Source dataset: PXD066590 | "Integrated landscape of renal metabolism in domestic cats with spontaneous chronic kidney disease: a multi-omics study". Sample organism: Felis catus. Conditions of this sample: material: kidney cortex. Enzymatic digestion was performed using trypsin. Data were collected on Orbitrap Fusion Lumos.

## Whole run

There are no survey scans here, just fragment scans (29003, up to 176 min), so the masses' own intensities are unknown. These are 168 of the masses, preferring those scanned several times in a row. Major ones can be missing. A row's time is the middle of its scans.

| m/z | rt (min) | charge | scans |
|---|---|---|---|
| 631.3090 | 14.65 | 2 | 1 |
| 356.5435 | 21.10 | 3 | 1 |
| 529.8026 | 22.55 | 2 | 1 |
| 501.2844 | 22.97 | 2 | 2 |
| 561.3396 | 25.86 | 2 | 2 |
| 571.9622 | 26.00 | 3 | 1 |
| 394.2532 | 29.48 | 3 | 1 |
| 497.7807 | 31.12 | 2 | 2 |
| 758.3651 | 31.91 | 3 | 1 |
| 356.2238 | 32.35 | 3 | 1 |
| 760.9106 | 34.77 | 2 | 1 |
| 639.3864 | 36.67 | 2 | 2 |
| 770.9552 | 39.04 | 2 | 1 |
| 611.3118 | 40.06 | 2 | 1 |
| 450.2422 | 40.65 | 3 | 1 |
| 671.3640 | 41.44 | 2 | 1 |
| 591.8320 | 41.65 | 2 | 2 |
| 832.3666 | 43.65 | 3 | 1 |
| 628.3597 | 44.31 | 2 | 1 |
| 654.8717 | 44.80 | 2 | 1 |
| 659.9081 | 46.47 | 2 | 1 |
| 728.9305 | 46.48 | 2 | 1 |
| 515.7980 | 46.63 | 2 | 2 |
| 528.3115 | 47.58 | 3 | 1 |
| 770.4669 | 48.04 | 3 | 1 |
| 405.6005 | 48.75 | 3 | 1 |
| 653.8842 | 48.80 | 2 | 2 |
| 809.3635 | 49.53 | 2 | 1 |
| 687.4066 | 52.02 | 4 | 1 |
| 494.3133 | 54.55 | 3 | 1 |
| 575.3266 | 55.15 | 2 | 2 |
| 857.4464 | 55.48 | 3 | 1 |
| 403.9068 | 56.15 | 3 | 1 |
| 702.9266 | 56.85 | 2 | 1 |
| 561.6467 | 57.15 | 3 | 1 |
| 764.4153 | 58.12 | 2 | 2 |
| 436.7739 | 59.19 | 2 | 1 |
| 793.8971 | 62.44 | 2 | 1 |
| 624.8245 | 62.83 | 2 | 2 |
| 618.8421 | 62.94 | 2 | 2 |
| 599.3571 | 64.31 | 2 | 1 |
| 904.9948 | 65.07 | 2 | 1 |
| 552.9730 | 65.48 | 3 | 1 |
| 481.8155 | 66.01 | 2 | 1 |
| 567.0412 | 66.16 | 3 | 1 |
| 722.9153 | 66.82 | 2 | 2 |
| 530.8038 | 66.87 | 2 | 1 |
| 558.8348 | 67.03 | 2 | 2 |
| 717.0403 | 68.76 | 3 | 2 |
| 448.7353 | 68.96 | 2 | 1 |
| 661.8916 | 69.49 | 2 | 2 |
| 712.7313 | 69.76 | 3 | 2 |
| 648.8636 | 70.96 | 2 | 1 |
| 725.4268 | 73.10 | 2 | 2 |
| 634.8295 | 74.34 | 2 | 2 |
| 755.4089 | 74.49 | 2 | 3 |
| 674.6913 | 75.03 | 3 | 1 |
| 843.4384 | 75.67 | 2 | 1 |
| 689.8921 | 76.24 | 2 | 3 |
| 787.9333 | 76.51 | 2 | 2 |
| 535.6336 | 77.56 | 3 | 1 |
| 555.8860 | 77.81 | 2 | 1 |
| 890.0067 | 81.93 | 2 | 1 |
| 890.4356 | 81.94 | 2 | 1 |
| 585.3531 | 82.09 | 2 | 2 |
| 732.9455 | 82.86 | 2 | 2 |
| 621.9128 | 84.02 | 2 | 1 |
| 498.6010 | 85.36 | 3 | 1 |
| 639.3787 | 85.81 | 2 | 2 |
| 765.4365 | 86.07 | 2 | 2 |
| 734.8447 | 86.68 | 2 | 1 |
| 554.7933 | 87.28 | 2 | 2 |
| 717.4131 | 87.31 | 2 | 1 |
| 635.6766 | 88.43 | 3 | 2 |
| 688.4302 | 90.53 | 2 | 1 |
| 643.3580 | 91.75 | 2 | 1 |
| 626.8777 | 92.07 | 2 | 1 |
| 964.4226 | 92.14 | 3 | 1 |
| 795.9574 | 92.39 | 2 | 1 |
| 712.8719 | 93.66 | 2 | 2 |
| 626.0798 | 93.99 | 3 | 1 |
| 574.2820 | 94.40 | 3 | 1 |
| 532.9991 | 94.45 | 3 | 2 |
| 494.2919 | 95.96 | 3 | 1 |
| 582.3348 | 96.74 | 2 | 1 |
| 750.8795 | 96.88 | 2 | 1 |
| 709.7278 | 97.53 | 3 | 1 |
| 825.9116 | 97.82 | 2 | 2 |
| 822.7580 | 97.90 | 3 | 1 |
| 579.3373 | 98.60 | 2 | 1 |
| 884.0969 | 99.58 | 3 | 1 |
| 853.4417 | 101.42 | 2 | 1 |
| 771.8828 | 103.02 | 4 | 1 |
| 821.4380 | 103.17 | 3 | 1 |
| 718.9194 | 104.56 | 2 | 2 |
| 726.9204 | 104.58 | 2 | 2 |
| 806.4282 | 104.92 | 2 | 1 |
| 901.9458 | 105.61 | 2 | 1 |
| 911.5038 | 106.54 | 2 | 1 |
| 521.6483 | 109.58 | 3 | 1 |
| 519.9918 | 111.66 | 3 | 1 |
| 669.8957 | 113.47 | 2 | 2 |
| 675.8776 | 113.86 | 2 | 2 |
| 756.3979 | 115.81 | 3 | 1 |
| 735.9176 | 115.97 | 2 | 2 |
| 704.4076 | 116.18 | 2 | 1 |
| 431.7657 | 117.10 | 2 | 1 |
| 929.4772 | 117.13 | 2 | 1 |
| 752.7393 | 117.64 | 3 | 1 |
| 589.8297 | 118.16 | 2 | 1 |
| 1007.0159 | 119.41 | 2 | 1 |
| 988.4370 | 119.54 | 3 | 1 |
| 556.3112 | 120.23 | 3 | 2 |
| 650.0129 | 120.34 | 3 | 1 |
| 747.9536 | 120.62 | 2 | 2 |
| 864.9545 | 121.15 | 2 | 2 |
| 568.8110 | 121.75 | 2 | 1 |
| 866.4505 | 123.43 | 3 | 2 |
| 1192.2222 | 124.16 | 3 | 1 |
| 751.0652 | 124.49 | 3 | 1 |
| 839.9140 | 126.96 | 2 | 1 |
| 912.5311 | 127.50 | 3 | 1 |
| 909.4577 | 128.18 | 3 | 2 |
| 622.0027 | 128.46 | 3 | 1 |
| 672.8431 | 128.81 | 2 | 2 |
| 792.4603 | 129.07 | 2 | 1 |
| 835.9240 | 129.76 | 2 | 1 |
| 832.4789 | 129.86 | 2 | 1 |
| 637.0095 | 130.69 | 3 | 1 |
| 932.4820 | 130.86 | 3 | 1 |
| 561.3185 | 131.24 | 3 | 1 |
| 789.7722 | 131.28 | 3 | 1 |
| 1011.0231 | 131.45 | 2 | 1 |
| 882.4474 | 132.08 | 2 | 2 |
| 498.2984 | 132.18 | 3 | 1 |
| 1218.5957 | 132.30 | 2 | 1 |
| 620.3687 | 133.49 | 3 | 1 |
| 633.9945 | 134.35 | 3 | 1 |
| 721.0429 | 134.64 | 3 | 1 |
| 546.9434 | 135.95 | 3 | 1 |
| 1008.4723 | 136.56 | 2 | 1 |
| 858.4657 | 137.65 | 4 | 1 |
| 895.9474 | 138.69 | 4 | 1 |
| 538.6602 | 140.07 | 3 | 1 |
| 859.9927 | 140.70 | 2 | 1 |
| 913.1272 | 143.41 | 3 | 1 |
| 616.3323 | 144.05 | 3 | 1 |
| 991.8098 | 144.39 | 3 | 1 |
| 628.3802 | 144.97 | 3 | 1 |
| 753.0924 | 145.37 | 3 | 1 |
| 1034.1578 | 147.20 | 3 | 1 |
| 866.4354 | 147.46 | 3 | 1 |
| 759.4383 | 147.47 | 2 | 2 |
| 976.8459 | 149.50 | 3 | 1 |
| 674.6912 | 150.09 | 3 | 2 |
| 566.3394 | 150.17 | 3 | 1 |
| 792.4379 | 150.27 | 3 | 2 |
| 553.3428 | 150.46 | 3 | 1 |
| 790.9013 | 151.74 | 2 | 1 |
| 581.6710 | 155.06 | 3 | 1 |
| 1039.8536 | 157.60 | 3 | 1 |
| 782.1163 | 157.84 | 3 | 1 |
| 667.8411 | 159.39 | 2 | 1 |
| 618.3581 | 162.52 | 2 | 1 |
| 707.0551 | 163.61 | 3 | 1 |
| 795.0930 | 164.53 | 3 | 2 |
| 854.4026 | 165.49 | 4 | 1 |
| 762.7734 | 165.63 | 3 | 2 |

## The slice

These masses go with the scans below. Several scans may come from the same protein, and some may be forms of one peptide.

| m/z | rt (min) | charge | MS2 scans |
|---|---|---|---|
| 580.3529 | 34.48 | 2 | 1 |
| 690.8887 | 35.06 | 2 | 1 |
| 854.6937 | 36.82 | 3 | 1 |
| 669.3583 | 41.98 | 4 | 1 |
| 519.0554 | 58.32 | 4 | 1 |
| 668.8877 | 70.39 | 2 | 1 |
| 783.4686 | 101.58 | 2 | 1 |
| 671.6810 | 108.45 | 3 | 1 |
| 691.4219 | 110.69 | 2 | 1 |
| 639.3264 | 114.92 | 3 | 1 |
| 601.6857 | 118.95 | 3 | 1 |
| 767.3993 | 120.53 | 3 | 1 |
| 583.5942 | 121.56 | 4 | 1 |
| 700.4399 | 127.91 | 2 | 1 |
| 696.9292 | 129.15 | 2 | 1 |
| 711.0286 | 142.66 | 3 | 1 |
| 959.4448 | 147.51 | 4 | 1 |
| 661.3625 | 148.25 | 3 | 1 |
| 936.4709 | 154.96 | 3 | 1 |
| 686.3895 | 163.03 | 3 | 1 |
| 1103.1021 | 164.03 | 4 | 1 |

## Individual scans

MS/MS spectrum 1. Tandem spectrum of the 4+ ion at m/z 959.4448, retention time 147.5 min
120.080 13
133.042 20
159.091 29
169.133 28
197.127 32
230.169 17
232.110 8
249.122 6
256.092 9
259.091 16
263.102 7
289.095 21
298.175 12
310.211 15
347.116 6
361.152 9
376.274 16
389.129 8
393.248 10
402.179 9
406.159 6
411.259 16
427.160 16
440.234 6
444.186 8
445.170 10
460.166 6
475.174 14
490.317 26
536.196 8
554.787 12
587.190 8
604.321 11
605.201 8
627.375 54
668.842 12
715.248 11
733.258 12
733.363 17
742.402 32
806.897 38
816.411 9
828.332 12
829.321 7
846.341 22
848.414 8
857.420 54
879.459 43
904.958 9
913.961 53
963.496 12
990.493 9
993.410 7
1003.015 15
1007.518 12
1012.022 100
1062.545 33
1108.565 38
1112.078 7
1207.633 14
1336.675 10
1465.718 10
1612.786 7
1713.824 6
Peak assignments: 376.274 is y1, 490.317 is y2, 627.375 is y3, 742.402 is y4, 879.459 is y5, 440.234 is y5 2+, 1007.518 is y6, 1108.565 is y7, 554.787 is y7 2+, 1207.633 is y8, 604.321 is y8 2+, 1336.675 is y9, 668.842 is y9 2+, 1465.718 is y10, 733.363 is y10 2+, 1612.786 is y11, 806.897 is y11 2+, 1713.824 is y12, 857.420 is y12 2+, 913.961 is y13 2+, 963.496 is y14 2+, 1012.022 is y15 2+, 1062.545 is y16 2+, 1112.078 is y17 2+, 259.091 is b2, 445.170 is b3, 605.201 is b4, 733.258 is b5, 846.341 is b6, 993.410 is b7, 990.493 is y6-NH3, 848.414 is y12-H2O 2+, 904.958 is y13-H2O 2+, 1003.015 is y15-H2O 2+, 427.160 is b3-H2O, 587.190 is b4-H2O, 715.248 is b5-H2O, 828.332 is b6-H2O, 829.321 is b6-NH3, 169.133 is internal-PV-CO, 197.127 is internal-PV, 249.122 is internal-TF, 263.102 is internal-FD, 289.095 is internal-C[+57.0215]Q, 298.175 is internal-VTP, 310.211 is internal-PVL, 347.116 is internal-WC[+57.0215], 361.152 is internal-C[+57.0215]VT, 389.129 is internal-DGTD, 402.179 is internal-C[+57.0215]QI, 406.159 is internal-FEE, 411.259 is internal-TPVL, 475.174 is internal-WC[+57.0215]Q, 120.080 is Imm-F, 133.042 is Imm-C(cam), 159.091 is Imm-W, 230.169 is cleaved tag
Rank 1: EEWC[+57.0215]QIFDGTDAC[+57.0215]VTPVLTFEEVTQHDHNK[+229.1629]
Probability correct: 99%

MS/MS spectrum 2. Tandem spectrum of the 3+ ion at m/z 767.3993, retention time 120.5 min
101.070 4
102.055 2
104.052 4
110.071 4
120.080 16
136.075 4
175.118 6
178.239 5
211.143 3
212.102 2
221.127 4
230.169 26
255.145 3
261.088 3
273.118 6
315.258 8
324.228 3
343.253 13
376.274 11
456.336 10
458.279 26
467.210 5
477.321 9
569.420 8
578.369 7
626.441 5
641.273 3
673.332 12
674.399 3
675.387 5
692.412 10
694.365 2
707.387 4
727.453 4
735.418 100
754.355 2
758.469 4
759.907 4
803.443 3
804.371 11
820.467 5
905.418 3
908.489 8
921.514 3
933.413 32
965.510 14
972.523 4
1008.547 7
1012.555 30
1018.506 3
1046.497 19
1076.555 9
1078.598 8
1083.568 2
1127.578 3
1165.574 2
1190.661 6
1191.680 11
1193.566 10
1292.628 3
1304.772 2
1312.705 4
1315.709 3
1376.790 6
Peak assignments: 376.274 is y1, 477.321 is y2, 578.369 is y3, 692.412 is y4, 820.467 is y5, 921.514 is y6, 1008.547 is y7, 673.332 is b5, 804.371 is b6, 933.413 is b7, 1046.497 is b8, 1193.566 is b9, 1292.628 is b10, 674.399 is y4-H2O, 675.387 is y4-NH3, 803.443 is y5-NH3, 905.418 is a7, 1018.506 is a8, 1165.574 is a9, 101.070 is Imm-Q, 102.055 is Imm-E, 104.052 is Imm-M, 120.080 is Imm-F, 230.169 is cleaved tag
Rank 1: [+229.1629]-GEAGEMELFVSTQNTTK[+229.1629]
Probability correct: 99%
Probable co-eluting peptide: [+229.1629]-LLLGPGPSNLAPR, 2+, precursor 767.47. Ions: 175.118 is y1, 456.336 is b2, 569.420 is b3, 626.441 is b4, 908.489 is y9, 965.510 is y10, 1078.598 is y11, 1191.680 is y12

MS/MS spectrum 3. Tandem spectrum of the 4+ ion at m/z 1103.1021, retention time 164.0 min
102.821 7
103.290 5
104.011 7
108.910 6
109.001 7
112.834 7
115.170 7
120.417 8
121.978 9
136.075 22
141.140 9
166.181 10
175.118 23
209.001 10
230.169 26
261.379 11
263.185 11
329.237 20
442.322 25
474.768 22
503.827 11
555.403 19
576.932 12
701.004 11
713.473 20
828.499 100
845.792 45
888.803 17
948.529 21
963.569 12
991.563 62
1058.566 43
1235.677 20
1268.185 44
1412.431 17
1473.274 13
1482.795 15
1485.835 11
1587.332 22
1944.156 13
Peak assignments: 175.118 is y1, 948.529 is y6, 474.768 is y6 2+, 1268.185 is y18 2+, 845.792 is y18 3+, 888.803 is y19 3+, 1587.332 is y24 2+, 1058.566 is y24 3+, 329.237 is b1, 442.322 is b2, 555.403 is b3, 713.473 is b5, 828.499 is b6, 991.563 is b7, 1235.677 is b9, 1473.274 is y22-H2O 2+, 963.569 is a7, 136.075 is Imm-Y, 230.169 is cleaved tag
Rank 1: [+229.1629]-VILGTDYPFPLGELEPGK[+229.1629]LIESIEEFDAETK[+229.1629]DR with an M+1 precursor
Probability correct: 90%

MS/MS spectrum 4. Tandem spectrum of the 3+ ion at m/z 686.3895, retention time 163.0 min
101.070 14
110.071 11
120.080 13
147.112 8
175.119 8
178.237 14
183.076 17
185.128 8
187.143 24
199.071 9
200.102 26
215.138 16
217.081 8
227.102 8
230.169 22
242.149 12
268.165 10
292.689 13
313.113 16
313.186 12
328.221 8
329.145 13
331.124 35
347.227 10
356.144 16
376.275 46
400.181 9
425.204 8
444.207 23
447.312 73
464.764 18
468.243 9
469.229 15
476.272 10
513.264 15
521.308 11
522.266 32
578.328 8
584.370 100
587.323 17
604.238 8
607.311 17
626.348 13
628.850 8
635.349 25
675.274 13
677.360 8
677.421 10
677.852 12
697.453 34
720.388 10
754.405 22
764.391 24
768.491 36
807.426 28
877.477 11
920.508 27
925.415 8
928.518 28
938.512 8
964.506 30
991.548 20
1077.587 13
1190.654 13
Peak assignments: 175.119 is y1, 522.266 is y4, 635.349 is y5, 764.391 is y6, 877.477 is y7, 964.506 is y8, 1077.587 is y9, 215.138 is b2, 328.221 is b3, 754.405 is b7, 587.323 is y10-NH3 2+, 187.143 is a2, 356.144 is internal-PEE, 469.229 is internal-PEEI
Rank 1: TLLAPEEILLSIEIPYSR
Probability correct: 99%

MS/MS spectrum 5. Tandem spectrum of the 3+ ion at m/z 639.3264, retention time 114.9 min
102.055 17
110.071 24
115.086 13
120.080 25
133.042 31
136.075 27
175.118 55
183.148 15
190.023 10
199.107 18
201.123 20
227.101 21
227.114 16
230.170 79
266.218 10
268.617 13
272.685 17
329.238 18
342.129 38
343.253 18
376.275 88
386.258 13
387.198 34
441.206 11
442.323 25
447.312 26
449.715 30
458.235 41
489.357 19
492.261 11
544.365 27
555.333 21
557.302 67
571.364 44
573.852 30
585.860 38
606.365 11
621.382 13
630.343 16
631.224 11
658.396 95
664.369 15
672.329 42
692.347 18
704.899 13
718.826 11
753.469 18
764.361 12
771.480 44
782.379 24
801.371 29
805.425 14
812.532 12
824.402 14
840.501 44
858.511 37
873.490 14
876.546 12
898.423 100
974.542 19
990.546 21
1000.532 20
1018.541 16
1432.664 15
Peak assignments: 175.118 is y1, 387.198 is y3, 458.235 is y4, 557.302 is y5, 672.329 is y6, 801.371 is y7, 898.423 is y8, 449.715 is y8 2+, 329.238 is b1, 442.323 is b2, 571.364 is b3, 658.396 is b4, 771.480 is b5, 858.511 is b6, 1018.541 is b7, 441.206 is y4-NH3, 753.469 is b5-H2O, 840.501 is b6-H2O, 1000.532 is b7-H2O, 990.546 is a7, 199.107 is internal-PE-CO, 201.123 is internal-SL, 227.101 is internal-PE, 342.129 is internal-PED, 102.055 is Imm-E, 133.042 is Imm-C(cam), 230.170 is cleaved tag
Rank 1: [+229.1629]-VLESLSC[+57.0215]PEDVAPDR
Probability correct: 99%

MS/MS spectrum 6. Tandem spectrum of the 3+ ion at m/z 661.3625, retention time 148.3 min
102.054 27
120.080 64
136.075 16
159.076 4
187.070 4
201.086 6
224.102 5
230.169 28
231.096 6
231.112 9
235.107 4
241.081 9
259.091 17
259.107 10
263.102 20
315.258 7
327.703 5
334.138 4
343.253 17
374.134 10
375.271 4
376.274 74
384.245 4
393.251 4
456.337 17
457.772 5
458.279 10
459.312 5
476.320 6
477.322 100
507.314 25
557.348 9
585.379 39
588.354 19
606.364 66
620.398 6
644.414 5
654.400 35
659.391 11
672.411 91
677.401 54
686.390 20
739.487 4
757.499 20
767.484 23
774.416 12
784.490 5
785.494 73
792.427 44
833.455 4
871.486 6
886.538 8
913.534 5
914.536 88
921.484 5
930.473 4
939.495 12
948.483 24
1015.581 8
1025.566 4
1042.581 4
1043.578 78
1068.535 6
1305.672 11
Peak assignments: 376.274 is y1, 477.322 is y2, 606.364 is y3, 677.401 is y4, 792.427 is y5, 939.495 is y6, 1068.535 is y7, 343.253 is b1, 456.337 is b2, 585.379 is b3, 672.411 is b4, 785.494 is b5, 914.536 is b6, 1043.578 is b7, 1305.672 is b9, 459.312 is y2-H2O, 588.354 is y3-H2O, 659.391 is y4-H2O, 774.416 is y5-H2O, 921.484 is y6-H2O, 654.400 is b4-H2O, 767.484 is b5-H2O, 1025.566 is b7-H2O, 315.258 is a1, 644.414 is a4, 757.499 is a5, 886.538 is a6, 1015.581 is a7, 159.076 is internal-DA-CO, 187.070 is internal-DA, 201.086 is internal-AE, 231.096 is internal-ET, 235.107 is internal-FD-CO, 241.081 is internal-EE-H2O, 259.091 is internal-EE, 263.102 is internal-FD, 334.138 is internal-FDA, 102.054 is Imm-E, 120.080 is Imm-F, 230.169 is cleaved tag
Rank 1: [+229.1629]-LIESIEEFDAETK[+229.1629]
Probability correct: 99%

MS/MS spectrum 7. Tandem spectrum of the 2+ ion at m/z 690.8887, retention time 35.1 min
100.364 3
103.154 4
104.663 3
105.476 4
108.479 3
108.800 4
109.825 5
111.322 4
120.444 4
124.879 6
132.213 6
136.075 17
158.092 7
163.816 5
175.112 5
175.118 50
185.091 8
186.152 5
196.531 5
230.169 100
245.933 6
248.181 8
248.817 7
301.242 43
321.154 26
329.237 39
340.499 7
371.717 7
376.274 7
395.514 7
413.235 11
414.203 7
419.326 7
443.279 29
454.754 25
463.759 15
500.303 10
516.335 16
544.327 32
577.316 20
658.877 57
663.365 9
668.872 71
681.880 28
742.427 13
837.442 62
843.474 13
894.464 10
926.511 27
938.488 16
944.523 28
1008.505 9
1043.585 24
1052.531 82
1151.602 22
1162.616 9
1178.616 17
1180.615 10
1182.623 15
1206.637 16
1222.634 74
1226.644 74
Peak assignments: 175.118 is y1, 837.442 is y7, 938.488 is y8, 1052.531 is y9, 329.237 is b1, 443.279 is b2, 544.327 is b3, 742.427 is b5, 843.474 is b6, 944.523 is b7, 1043.585 is b8, 158.092 is y1-NH3, 321.154 is y2-NH3, 926.511 is b7-H2O, 301.242 is a1, 516.335 is a3, 681.880 is precursor-H2O 2+, 136.075 is Imm-Y, 230.169 is cleaved tag
Rank 1: [+229.1629]-VNTPTTTVYR
Probability correct: 99%

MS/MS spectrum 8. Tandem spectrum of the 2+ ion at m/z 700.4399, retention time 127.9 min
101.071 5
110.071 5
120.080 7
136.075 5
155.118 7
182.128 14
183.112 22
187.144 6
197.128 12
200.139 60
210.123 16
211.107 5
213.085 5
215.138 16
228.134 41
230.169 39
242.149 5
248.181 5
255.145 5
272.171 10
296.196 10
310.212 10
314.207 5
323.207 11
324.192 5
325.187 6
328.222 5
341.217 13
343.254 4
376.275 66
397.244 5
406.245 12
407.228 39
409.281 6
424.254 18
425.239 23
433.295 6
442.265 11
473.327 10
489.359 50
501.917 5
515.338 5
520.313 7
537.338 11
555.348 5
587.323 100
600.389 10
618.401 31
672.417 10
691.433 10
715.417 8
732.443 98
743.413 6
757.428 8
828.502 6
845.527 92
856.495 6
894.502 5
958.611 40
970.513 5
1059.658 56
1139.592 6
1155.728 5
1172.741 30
Peak assignments: 376.275 is y1, 489.359 is y2, 618.401 is y3, 732.443 is y4, 845.527 is y5, 958.611 is y6, 1059.658 is y7, 1172.741 is y8, 228.134 is b2, 341.217 is b3, 442.265 is b4, 555.348 is b5, 600.389 is y3-H2O, 715.417 is y4-NH3, 828.502 is y5-NH3, 210.123 is b2-H2O, 211.107 is b2-NH3, 323.207 is b3-H2O, 324.192 is b3-NH3, 424.254 is b4-H2O, 425.239 is b4-NH3, 537.338 is b5-H2O, 101.071 is a1, 200.139 is a2, 691.433 is precursor-H2O 2+, 187.144 is internal-IT-CO, 197.128 is internal-IT-H2O, 215.138 is internal-IT, 296.196 is internal-VIT-H2O, 310.212 is internal-ITL-H2O, 314.207 is internal-VIT, 328.222 is internal-ITL, 230.169 is cleaved tag
Rank 1: QVITLLNELK[+229.1629]
Probability correct: 99%

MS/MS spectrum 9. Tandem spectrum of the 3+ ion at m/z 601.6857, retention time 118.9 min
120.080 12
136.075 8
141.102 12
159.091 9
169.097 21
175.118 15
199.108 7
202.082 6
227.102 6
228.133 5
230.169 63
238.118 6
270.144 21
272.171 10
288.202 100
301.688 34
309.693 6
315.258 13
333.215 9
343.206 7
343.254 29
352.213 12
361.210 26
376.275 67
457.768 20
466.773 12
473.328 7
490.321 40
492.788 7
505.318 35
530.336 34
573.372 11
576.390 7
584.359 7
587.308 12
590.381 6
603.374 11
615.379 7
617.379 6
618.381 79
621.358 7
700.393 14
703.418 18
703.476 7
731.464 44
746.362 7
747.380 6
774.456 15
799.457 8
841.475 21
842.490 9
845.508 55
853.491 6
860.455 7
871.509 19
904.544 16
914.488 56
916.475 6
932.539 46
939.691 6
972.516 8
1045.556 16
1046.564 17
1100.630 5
Peak assignments: 376.275 is y1, 505.318 is y2, 301.688 is y3 2+, 703.418 is y4, 352.213 is y4 2+, 774.456 is y5, 871.509 is y6, 343.254 is b1, 490.321 is b2, 618.381 is b3, 731.464 is b4, 845.508 is b5, 932.539 is b6, 1100.630 is b8, 584.359 is y3-H2O, 343.206 is y4-H2O 2+, 853.491 is y6-H2O, 315.258 is a1, 590.381 is a3, 904.544 is a6, 141.102 is internal-PA-CO, 169.097 is internal-PA, 199.108 is internal-TP, 202.082 is internal-NS, 227.102 is internal-PE, 228.133 is internal-LN, 270.144 is internal-PAT, 120.080 is Imm-F, 230.169 is cleaved tag
Rank 1: [+229.1629]-LFQLNSPATPEK[+229.1629]
Probability correct: 99%

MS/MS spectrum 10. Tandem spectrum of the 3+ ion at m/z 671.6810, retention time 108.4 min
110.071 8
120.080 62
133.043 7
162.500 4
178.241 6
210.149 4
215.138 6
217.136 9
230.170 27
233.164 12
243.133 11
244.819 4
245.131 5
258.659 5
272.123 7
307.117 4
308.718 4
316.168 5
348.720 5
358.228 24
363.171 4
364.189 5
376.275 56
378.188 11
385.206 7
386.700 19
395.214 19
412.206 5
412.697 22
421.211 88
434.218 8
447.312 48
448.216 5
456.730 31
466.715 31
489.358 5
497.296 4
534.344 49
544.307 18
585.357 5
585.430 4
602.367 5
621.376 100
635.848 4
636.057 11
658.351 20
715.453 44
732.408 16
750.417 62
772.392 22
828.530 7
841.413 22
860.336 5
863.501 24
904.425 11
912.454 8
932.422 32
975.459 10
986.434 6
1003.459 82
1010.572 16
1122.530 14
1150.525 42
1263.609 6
Peak assignments: 376.275 is y1, 447.312 is y2, 534.344 is y3, 621.376 is y4, 750.417 is y5, 863.501 is y6, 1010.572 is y7, 358.228 is b1, 544.307 is b2, 658.351 is b3, 772.392 is b4, 932.422 is b5, 1003.459 is b6, 1150.525 is b7, 1263.609 is b8, 732.408 is y5-H2O, 986.434 is b6-NH3, 904.425 is a5, 975.459 is a6, 1122.530 is a7, 215.138 is internal-LE-CO, 243.133 is internal-LE, 120.080 is Imm-F, 133.043 is Imm-C(cam), 230.170 is cleaved tag
Rank 1: [+229.1629]-QWNNC[+57.0215]AFLESSAK[+229.1629]
Probability correct: 99%

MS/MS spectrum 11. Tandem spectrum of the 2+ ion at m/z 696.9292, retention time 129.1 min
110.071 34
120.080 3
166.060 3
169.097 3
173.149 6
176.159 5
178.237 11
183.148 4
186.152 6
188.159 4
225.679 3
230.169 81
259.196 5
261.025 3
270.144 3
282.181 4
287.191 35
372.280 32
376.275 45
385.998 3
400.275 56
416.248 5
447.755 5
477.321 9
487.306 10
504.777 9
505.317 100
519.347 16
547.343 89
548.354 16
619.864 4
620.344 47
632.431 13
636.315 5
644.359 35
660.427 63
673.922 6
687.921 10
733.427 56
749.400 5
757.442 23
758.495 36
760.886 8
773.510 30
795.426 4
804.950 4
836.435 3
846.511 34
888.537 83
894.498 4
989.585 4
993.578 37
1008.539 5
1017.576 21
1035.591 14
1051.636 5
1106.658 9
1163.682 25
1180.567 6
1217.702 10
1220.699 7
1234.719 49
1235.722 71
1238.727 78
Peak assignments: 376.275 is y1, 505.317 is y2, 620.344 is y3, 733.427 is y4, 846.511 is y5, 993.578 is y6, 1106.658 is y7, 287.191 is b1, 400.275 is b2, 547.343 is b3, 660.427 is b4, 773.510 is b5, 888.537 is b6, 1017.576 is b7, 487.306 is y2-H2O, 259.196 is a1, 372.280 is a2, 519.347 is a3, 632.431 is a4, 989.585 is a7, 687.921 is precursor-H2O 2+, 120.080 is Imm-F, 230.169 is cleaved tag
Rank 1: [+229.1629]-GLFIIDEK[+229.1629]
Probability correct: 99%
Probable co-eluting peptide: [+229.1629]-WIDIHNPATNEVIGHVPLATK[+229.1629], 4+, precursor 696.65. Ions: 477.321 is y2, 644.359 is b3, 757.442 is b4, 758.495 is y5, 894.498 is b5, 1008.539 is b6

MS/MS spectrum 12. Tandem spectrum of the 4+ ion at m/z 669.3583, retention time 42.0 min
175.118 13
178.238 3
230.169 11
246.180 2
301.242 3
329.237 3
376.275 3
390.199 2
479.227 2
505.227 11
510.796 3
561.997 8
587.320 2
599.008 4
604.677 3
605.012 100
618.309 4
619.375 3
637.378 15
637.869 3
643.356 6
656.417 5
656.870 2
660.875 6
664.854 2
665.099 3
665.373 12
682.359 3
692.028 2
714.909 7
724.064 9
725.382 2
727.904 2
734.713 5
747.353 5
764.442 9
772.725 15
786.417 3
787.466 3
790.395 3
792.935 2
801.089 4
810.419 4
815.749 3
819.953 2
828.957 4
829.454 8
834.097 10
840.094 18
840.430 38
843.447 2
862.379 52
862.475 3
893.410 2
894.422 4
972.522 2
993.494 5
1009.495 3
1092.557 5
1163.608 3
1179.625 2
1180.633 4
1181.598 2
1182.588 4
Peak assignments: 175.118 is y1, 786.417 is y7, 665.373 is y10 2+, 714.909 is y11 2+, 764.442 is y12 2+, 561.997 is y13 3+, 605.012 is y14 3+, 643.356 is y15 3+, 724.064 is y17 3+, 390.199 is b1, 505.227 is b2, 618.309 is b3, 747.353 is b4, 862.379 is b5, 587.320 is b11 3+, 692.028 is b14 3+, 734.713 is b15 3+, 772.725 is b16 3+, 810.419 is b17 3+, 834.097 is b18 3+, 1092.557 is b15-H2O 2+, 664.854 is precursor-H2O 4+, 665.099 is precursor-NH3 4+, 230.169 is cleaved tag
Rank 1: [+229.1629]-C[+57.0215]DLEDERVVGK[+229.1629]EQGQNLAR
Probability correct: 99%

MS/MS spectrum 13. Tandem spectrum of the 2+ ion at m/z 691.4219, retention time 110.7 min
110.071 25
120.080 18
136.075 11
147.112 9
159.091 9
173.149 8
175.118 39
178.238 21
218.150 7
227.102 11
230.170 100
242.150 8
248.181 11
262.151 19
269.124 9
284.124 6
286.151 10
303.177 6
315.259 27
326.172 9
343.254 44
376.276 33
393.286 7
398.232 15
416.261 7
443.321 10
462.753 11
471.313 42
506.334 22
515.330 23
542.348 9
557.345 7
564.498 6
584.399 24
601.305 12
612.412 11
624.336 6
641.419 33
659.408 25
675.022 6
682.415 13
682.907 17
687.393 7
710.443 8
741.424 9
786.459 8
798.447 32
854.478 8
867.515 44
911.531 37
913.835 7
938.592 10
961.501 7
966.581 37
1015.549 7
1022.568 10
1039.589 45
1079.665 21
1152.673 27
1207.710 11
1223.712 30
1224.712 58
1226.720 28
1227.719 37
Peak assignments: 175.118 is y1, 303.177 is y2, 416.261 is y3, 515.330 is y4, 741.424 is y6, 798.447 is y7, 911.531 is y8, 1039.589 is y9, 343.254 is b1, 471.313 is b2, 584.399 is b3, 641.419 is b4, 867.515 is b6, 966.581 is b7, 1079.665 is b8, 286.151 is y2-NH3, 1022.568 is y9-NH3, 315.259 is a1, 443.321 is a2, 938.592 is a7, 682.415 is precursor-H2O 2+, 682.907 is precursor-NH3 2+, 227.102 is internal-PE, 242.150 is internal-QL, 284.124 is internal-GPE, 326.172 is internal-PEV, 230.170 is cleaved tag
Rank 1: [+229.1629]-LQLGPEVLQR
Probability correct: 99%

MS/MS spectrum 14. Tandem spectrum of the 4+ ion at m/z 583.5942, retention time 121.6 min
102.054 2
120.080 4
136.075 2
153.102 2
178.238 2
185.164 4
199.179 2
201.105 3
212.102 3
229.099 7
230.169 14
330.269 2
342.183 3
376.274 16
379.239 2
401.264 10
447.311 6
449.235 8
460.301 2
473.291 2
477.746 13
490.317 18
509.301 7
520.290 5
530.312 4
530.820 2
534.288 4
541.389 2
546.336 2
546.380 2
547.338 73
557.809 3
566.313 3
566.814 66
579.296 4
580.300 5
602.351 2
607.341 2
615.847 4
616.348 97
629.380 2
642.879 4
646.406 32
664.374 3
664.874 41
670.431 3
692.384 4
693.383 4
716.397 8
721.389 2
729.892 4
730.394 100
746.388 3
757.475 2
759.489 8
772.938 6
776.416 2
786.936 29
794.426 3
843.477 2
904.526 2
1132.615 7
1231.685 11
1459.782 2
Peak assignments: 376.274 is y1, 490.317 is y2, 547.338 is y3, 646.406 is y4, 759.489 is y5, 401.264 is b3 2+, 509.301 is b5 2+, 1132.615 is b6, 566.814 is b6 2+, 1231.685 is b7, 616.348 is b7 2+, 664.874 is b8 2+, 1459.782 is b9, 730.394 is b9 2+, 786.936 is b10 2+, 843.477 is b11 2+, 473.291 is y2-NH3, 530.312 is y3-NH3, 629.380 is y4-NH3, 557.809 is b6-H2O 2+, 607.341 is b7-H2O 2+, 721.389 is b9-H2O 2+, 201.105 is internal-PM-CO, 229.099 is internal-PM, 342.183 is internal-PMI, 230.169 is cleaved tag
Rank 1: [+229.1629]-VK[+229.1629]DTDDVPMILVGNK[+229.1629]
Probability correct: 99%

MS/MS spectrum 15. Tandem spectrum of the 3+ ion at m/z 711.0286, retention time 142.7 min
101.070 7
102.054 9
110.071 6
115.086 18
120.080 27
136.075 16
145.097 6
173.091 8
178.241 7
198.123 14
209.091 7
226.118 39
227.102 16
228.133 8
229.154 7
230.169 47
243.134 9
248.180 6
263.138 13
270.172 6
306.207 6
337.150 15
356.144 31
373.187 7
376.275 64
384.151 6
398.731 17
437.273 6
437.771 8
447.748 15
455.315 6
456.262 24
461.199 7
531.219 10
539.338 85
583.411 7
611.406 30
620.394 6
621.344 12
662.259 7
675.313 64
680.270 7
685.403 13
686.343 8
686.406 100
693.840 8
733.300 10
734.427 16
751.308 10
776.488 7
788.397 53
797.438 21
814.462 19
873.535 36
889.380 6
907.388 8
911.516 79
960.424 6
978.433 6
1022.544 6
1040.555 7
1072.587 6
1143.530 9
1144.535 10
Peak assignments: 376.275 is y1, 539.338 is y2, 270.172 is y2 2+, 686.406 is y3, 814.462 is y4, 911.516 is y5, 456.262 is y5 2+, 1040.555 is y6, 173.091 is b2, 680.270 is b7, 751.308 is b8, 907.388 is b10, 978.433 is b11, 797.438 is y4-NH3, 447.748 is y5-NH3 2+, 1022.544 is y6-H2O, 384.151 is b5-H2O, 531.219 is b6-H2O, 662.259 is b7-H2O, 733.300 is b8-H2O, 889.380 is b10-H2O, 960.424 is b11-H2O, 145.097 is a2, 198.123 is internal-PQ-CO, 209.091 is internal-EP-H2O, 226.118 is internal-PQ, 227.102 is internal-EP, 228.133 is internal-AVG, 243.134 is internal-IE, 373.187 is internal-PQF, 101.070 is Imm-Q, 102.054 is Imm-E, 120.080 is Imm-F, 136.075 is Imm-Y, 230.169 is cleaved tag
Rank 1: TADGGFMAVGAIEPQFYK[+229.1629]
Probability correct: 99%

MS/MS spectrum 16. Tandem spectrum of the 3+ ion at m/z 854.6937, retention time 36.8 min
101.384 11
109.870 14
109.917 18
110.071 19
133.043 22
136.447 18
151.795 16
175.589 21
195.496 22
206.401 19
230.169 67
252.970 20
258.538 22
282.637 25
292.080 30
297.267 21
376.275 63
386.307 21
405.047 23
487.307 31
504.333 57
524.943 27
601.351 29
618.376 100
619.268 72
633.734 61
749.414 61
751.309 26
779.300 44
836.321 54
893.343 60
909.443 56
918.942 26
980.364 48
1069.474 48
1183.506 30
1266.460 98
Peak assignments: 376.275 is y1, 504.333 is y2, 618.376 is y3, 749.414 is y4, 909.443 is y5, 1069.474 is y6, 1183.506 is y7, 619.268 is b4, 779.300 is b5, 836.321 is b6, 893.343 is b7, 980.364 is b8, 1266.460 is b11, 487.307 is y2-NH3, 601.351 is y3-NH3, 751.309 is a5, 292.080 is internal-C[+57.0215]M, 133.043 is Imm-C(cam), 230.169 is cleaved tag
Rank 1: [+229.1629]-DGGC[+57.0215]C[+57.0215]GGSGNDLNC[+57.0215]C[+57.0215]MNQK[+229.1629]
Probability correct: 99%

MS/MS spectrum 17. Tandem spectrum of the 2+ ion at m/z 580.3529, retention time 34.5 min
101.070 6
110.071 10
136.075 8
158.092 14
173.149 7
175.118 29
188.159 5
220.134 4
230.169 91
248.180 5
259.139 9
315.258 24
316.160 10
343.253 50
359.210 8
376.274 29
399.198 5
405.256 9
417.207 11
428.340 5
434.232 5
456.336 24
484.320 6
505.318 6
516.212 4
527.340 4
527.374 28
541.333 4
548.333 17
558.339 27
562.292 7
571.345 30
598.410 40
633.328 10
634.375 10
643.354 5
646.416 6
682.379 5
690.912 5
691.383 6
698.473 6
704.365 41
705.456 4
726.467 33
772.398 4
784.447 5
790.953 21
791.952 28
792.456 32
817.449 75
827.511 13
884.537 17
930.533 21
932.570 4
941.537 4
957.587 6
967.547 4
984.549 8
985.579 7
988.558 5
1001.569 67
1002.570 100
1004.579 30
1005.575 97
Peak assignments: 175.118 is y1, 434.232 is y4, 562.292 is y5, 633.328 is y6, 704.365 is y7, 817.449 is y8, 343.253 is b1, 456.336 is b2, 527.374 is b3, 598.410 is b4, 726.467 is b5, 827.511 is b6, 884.537 is b7, 985.579 is b8, 158.092 is y1-NH3, 259.139 is y2-NH3, 316.160 is y3-NH3, 417.207 is y4-NH3, 315.258 is a1, 428.340 is a2, 698.473 is a5, 957.587 is a8, 571.345 is precursor-H2O 2+, 101.070 is Imm-Q, 230.169 is cleaved tag
Rank 1: [+229.1629]-LIAAQTGTR
Probability correct: 99%

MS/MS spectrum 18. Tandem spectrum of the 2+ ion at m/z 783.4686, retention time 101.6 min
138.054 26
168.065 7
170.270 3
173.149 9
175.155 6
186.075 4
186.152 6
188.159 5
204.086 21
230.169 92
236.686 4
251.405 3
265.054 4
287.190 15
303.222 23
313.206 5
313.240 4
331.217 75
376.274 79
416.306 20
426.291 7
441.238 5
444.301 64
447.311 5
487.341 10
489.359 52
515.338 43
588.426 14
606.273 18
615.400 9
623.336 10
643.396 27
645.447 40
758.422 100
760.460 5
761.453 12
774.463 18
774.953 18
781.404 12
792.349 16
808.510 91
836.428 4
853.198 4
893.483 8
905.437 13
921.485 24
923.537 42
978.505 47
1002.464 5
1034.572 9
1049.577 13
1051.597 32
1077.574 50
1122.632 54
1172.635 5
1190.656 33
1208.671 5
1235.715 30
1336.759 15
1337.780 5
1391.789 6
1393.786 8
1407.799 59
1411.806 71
Peak assignments: 376.274 is y1, 489.359 is y2, 588.426 is y3, 645.447 is y4, 808.510 is y5, 923.537 is y6, 1051.597 is y7, 1122.632 is y8, 1235.715 is y9, 331.217 is b1, 444.301 is b2, 515.338 is b3, 643.396 is b4, 758.422 is b5, 921.485 is b6, 978.505 is b7, 1077.574 is b8, 1190.656 is b9, 1034.572 is y7-NH3, 426.291 is b2-H2O, 303.222 is a1, 416.306 is a2, 487.341 is a3, 615.400 is a4, 1049.577 is a8, 774.463 is precursor-H2O 2+, 774.953 is precursor-NH3 2+, 230.169 is cleaved tag
Rank 1: [+229.1629]-TIAQDYGVLK[+229.1629]
Probability correct: 99%

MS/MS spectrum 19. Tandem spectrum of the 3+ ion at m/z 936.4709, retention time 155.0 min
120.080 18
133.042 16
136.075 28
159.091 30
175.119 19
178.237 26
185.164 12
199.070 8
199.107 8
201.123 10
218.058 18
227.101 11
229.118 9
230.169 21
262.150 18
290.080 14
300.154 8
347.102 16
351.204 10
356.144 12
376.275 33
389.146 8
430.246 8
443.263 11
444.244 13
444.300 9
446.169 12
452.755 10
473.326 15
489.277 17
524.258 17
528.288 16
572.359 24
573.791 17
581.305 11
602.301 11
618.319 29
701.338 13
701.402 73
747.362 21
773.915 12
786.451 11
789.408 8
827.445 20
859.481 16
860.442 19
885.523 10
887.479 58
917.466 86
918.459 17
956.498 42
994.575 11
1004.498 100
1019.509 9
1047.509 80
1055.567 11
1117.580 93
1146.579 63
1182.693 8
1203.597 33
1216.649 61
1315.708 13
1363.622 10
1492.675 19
Peak assignments: 175.119 is y1, 262.150 is y2, 489.277 is y4, 618.319 is y5, 747.362 is y6, 860.442 is y7, 917.466 is y8, 1004.498 is y9, 1117.580 is y10, 1216.649 is y11, 1315.708 is y12, 444.300 is b2, 572.359 is b3, 701.402 is b4, 887.479 is b5, 1047.509 is b6, 1146.579 is b7, 1203.597 is b8, 1363.622 is b9, 1492.675 is b10, 859.481 is a5, 1019.509 is a6, 201.123 is internal-LS, 218.058 is internal-GC[+57.0215], 229.118 is internal-EV, 290.080 is internal-C[+57.0215]E, 300.154 is internal-GIE, 347.102 is internal-GC[+57.0215]E, 389.146 is internal-C[+57.0215]EV, 446.169 is internal-VGC[+57.0215]E, 133.042 is Imm-C(cam), 159.091 is Imm-W, 230.169 is cleaved tag
Rank 1: [+229.1629]-TLQEWC[+57.0215]VGC[+57.0215]EVVLSGIEEQVSR
Probability correct: 99%

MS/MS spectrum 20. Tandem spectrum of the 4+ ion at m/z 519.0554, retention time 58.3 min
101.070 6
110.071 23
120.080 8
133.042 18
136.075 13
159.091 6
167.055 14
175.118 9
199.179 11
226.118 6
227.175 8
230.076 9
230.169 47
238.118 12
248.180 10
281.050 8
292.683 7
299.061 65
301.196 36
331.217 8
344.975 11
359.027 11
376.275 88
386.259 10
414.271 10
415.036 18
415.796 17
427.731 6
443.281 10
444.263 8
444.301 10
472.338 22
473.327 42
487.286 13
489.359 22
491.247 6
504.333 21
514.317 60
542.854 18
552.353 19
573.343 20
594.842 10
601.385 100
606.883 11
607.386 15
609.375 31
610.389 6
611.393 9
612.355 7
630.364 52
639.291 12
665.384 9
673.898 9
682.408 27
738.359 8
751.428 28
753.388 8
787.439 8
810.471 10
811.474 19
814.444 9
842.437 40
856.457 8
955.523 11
Peak assignments: 376.275 is y1, 473.327 is y2, 415.796 is y3 2+, 472.338 is y4 2+, 552.353 is y5 2+, 609.375 is y6 2+, 673.898 is y7 2+, 331.217 is b1, 444.301 is b2, 573.343 is b3, 630.364 is b4, 856.457 is b6, 665.384 is y7-NH3 2+, 612.355 is b4-H2O, 133.042 is Imm-C(cam), 230.169 is cleaved tag
Rank 1: [+229.1629]-TLEGPENC[+57.0215]LK[+229.1629]PK[+229.1629]
Probability correct: 99%
Probable co-eluting peptide: [+229.1629]-NVAPAC[+57.0215]LPQK[+229.1629], 3+, precursor 519.31. Ions: 443.281 is b2, 504.333 is y2, 514.317 is b3, 601.385 is y3, 682.408 is b5, 842.437 is b6, 955.523 is b7

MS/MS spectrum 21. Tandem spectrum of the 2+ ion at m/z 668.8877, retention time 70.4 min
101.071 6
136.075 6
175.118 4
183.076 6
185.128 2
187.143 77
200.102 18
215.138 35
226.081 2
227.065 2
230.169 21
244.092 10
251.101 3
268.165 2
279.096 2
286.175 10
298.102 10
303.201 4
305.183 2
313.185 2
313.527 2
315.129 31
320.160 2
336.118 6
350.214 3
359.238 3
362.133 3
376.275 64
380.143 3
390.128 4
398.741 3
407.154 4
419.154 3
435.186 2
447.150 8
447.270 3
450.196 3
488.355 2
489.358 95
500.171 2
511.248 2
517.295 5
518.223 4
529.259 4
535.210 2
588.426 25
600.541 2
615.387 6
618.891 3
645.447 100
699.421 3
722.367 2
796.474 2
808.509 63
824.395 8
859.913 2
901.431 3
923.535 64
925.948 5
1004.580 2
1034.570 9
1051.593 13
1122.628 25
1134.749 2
Relative to scan 18, the neutral mass is about 229.16 Da lighter. Shared peaks include scan 18's y1, y2, y3, y4, y5, y6, y7 and y8. Moved by the same mass: that scan's b2 to 215.138, b3 to 286.175, b5 to 529.259.
Peak assignments: 376.275 is y1, 489.358 is y2, 588.426 is y3, 645.447 is y4, 808.509 is y5, 923.535 is y6, 1051.593 is y7, 1122.628 is y8, 215.138 is b2, 286.175 is b3, 529.259 is b5, 1034.570 is y7-NH3, 517.295 is y7-H2O 2+, 268.165 is b3-H2O, 511.248 is b5-H2O, 187.143 is a2, 185.128 is internal-IA, 200.102 is internal-AQ, 244.092 is internal-QD, 251.101 is internal-DY-CO, 279.096 is internal-DY, 313.185 is internal-IAQ, 315.129 is internal-AQD, 320.160 is internal-YGV, 336.118 is internal-DYG, 407.154 is internal-QDY, 435.186 is internal-DYGV, 101.071 is Imm-Q, 136.075 is Imm-Y, 230.169 is cleaved tag
Rank 1: TIAQDYGVLK[+229.1629]
Probability correct: 99%

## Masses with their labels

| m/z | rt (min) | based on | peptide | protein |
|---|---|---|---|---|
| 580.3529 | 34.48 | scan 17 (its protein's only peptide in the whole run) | [+229.1629]-LIAAQTGTR | Ubiquitin-like protein 5 (A0ABI8AP02) (rests on one peptide) |
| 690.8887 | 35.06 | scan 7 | [+229.1629]-VNTPTTTVYR | TARS1 |
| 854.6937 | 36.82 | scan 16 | [+229.1629]-DGGC[+57.0215]C[+57.0215]GGSGNDLNC[+57.0215]C[+57.0215]MNQK[+229.1629] | XDH |
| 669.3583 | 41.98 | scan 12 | [+229.1629]-C[+57.0215]DLEDERVVGK[+229.1629]EQGQNLAR | RAP1B |
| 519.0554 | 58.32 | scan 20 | [+229.1629]-TLEGPENC[+57.0215]LK[+229.1629]PK[+229.1629] | LRBA |
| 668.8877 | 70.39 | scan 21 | TIAQDYGVLK[+229.1629] | PRDX1 |
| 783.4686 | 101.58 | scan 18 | [+229.1629]-TIAQDYGVLK[+229.1629] | PRDX1 |
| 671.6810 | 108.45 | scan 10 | [+229.1629]-QWNNC[+57.0215]AFLESSAK[+229.1629] | RAP1B |
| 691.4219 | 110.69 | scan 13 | [+229.1629]-LQLGPEVLQR | SLC45A2 |
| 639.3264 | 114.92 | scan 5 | [+229.1629]-VLESLSC[+57.0215]PEDVAPDR | H6PD |
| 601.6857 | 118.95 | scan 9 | [+229.1629]-LFQLNSPATPEK[+229.1629] | XDH |
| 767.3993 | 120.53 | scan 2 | [+229.1629]-GEAGEMELFVSTQNTTK[+229.1629] | XDH |
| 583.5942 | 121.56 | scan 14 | [+229.1629]-VK[+229.1629]DTDDVPMILVGNK[+229.1629] | RAP1B |
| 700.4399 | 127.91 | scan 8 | QVITLLNELK[+229.1629] | ACAA1 |
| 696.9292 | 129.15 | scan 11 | [+229.1629]-GLFIIDEK[+229.1629] | PRDX1 |
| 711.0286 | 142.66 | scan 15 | TADGGFMAVGAIEPQFYK[+229.1629] | SLC45A2 |
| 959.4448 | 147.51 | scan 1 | EEWC[+57.0215]QIFDGTDAC[+57.0215]VTPVLTFEEVTQHDHNK[+229.1629] | SLC45A2 |
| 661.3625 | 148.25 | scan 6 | [+229.1629]-LIESIEEFDAETK[+229.1629] | ACMSD |
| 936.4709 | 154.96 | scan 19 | [+229.1629]-TLQEWC[+57.0215]VGC[+57.0215]EVVLSGIEEQVSR | COPS7A |
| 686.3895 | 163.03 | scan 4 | TLLAPEEILLSIEIPYSR | XDH |
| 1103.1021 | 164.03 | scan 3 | [+229.1629]-VILGTDYPFPLGELEPGK[+229.1629]LIESIEEFDAETK[+229.1629]DR with an M+1 precursor | ACMSD |

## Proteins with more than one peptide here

- Scans 1, 13 and 15: 3 peptides of Alpha-methylacyl-CoA racemase (SLC45A2, A0ABI7Y157). These scans cover residues 88-97, 225-242 and 281-310 of its 362 residues.
- Scans 2, 4, 9 and 16: 4 peptides of Xanthine dehydrogenase/oxidase (XDH, Q9MYW6). These scans cover residues 166-184, 394-411, 754-770 and 1292-1303 of its 1331 residues.
- Scans 3 and 6: 2 peptides of 2-amino-3-carboxymuconate-6-semialdehyde decarboxylase (ACMSD, A0ABI7Y5Y0). These scans cover residues 286-318 of its 336 residues.
- Scans 10, 12 and 14: 3 peptides of small monomeric GTPase (RAP1B, A0ABI7WVY0). These scans cover residues 103-149 of its 184 residues.
- Scans 11, 18 and 21: 2 peptides of Peroxiredoxin-1 (PRDX1, A0ABI8A017). These scans cover residues 126-135 and 144-151 of its 214 residues.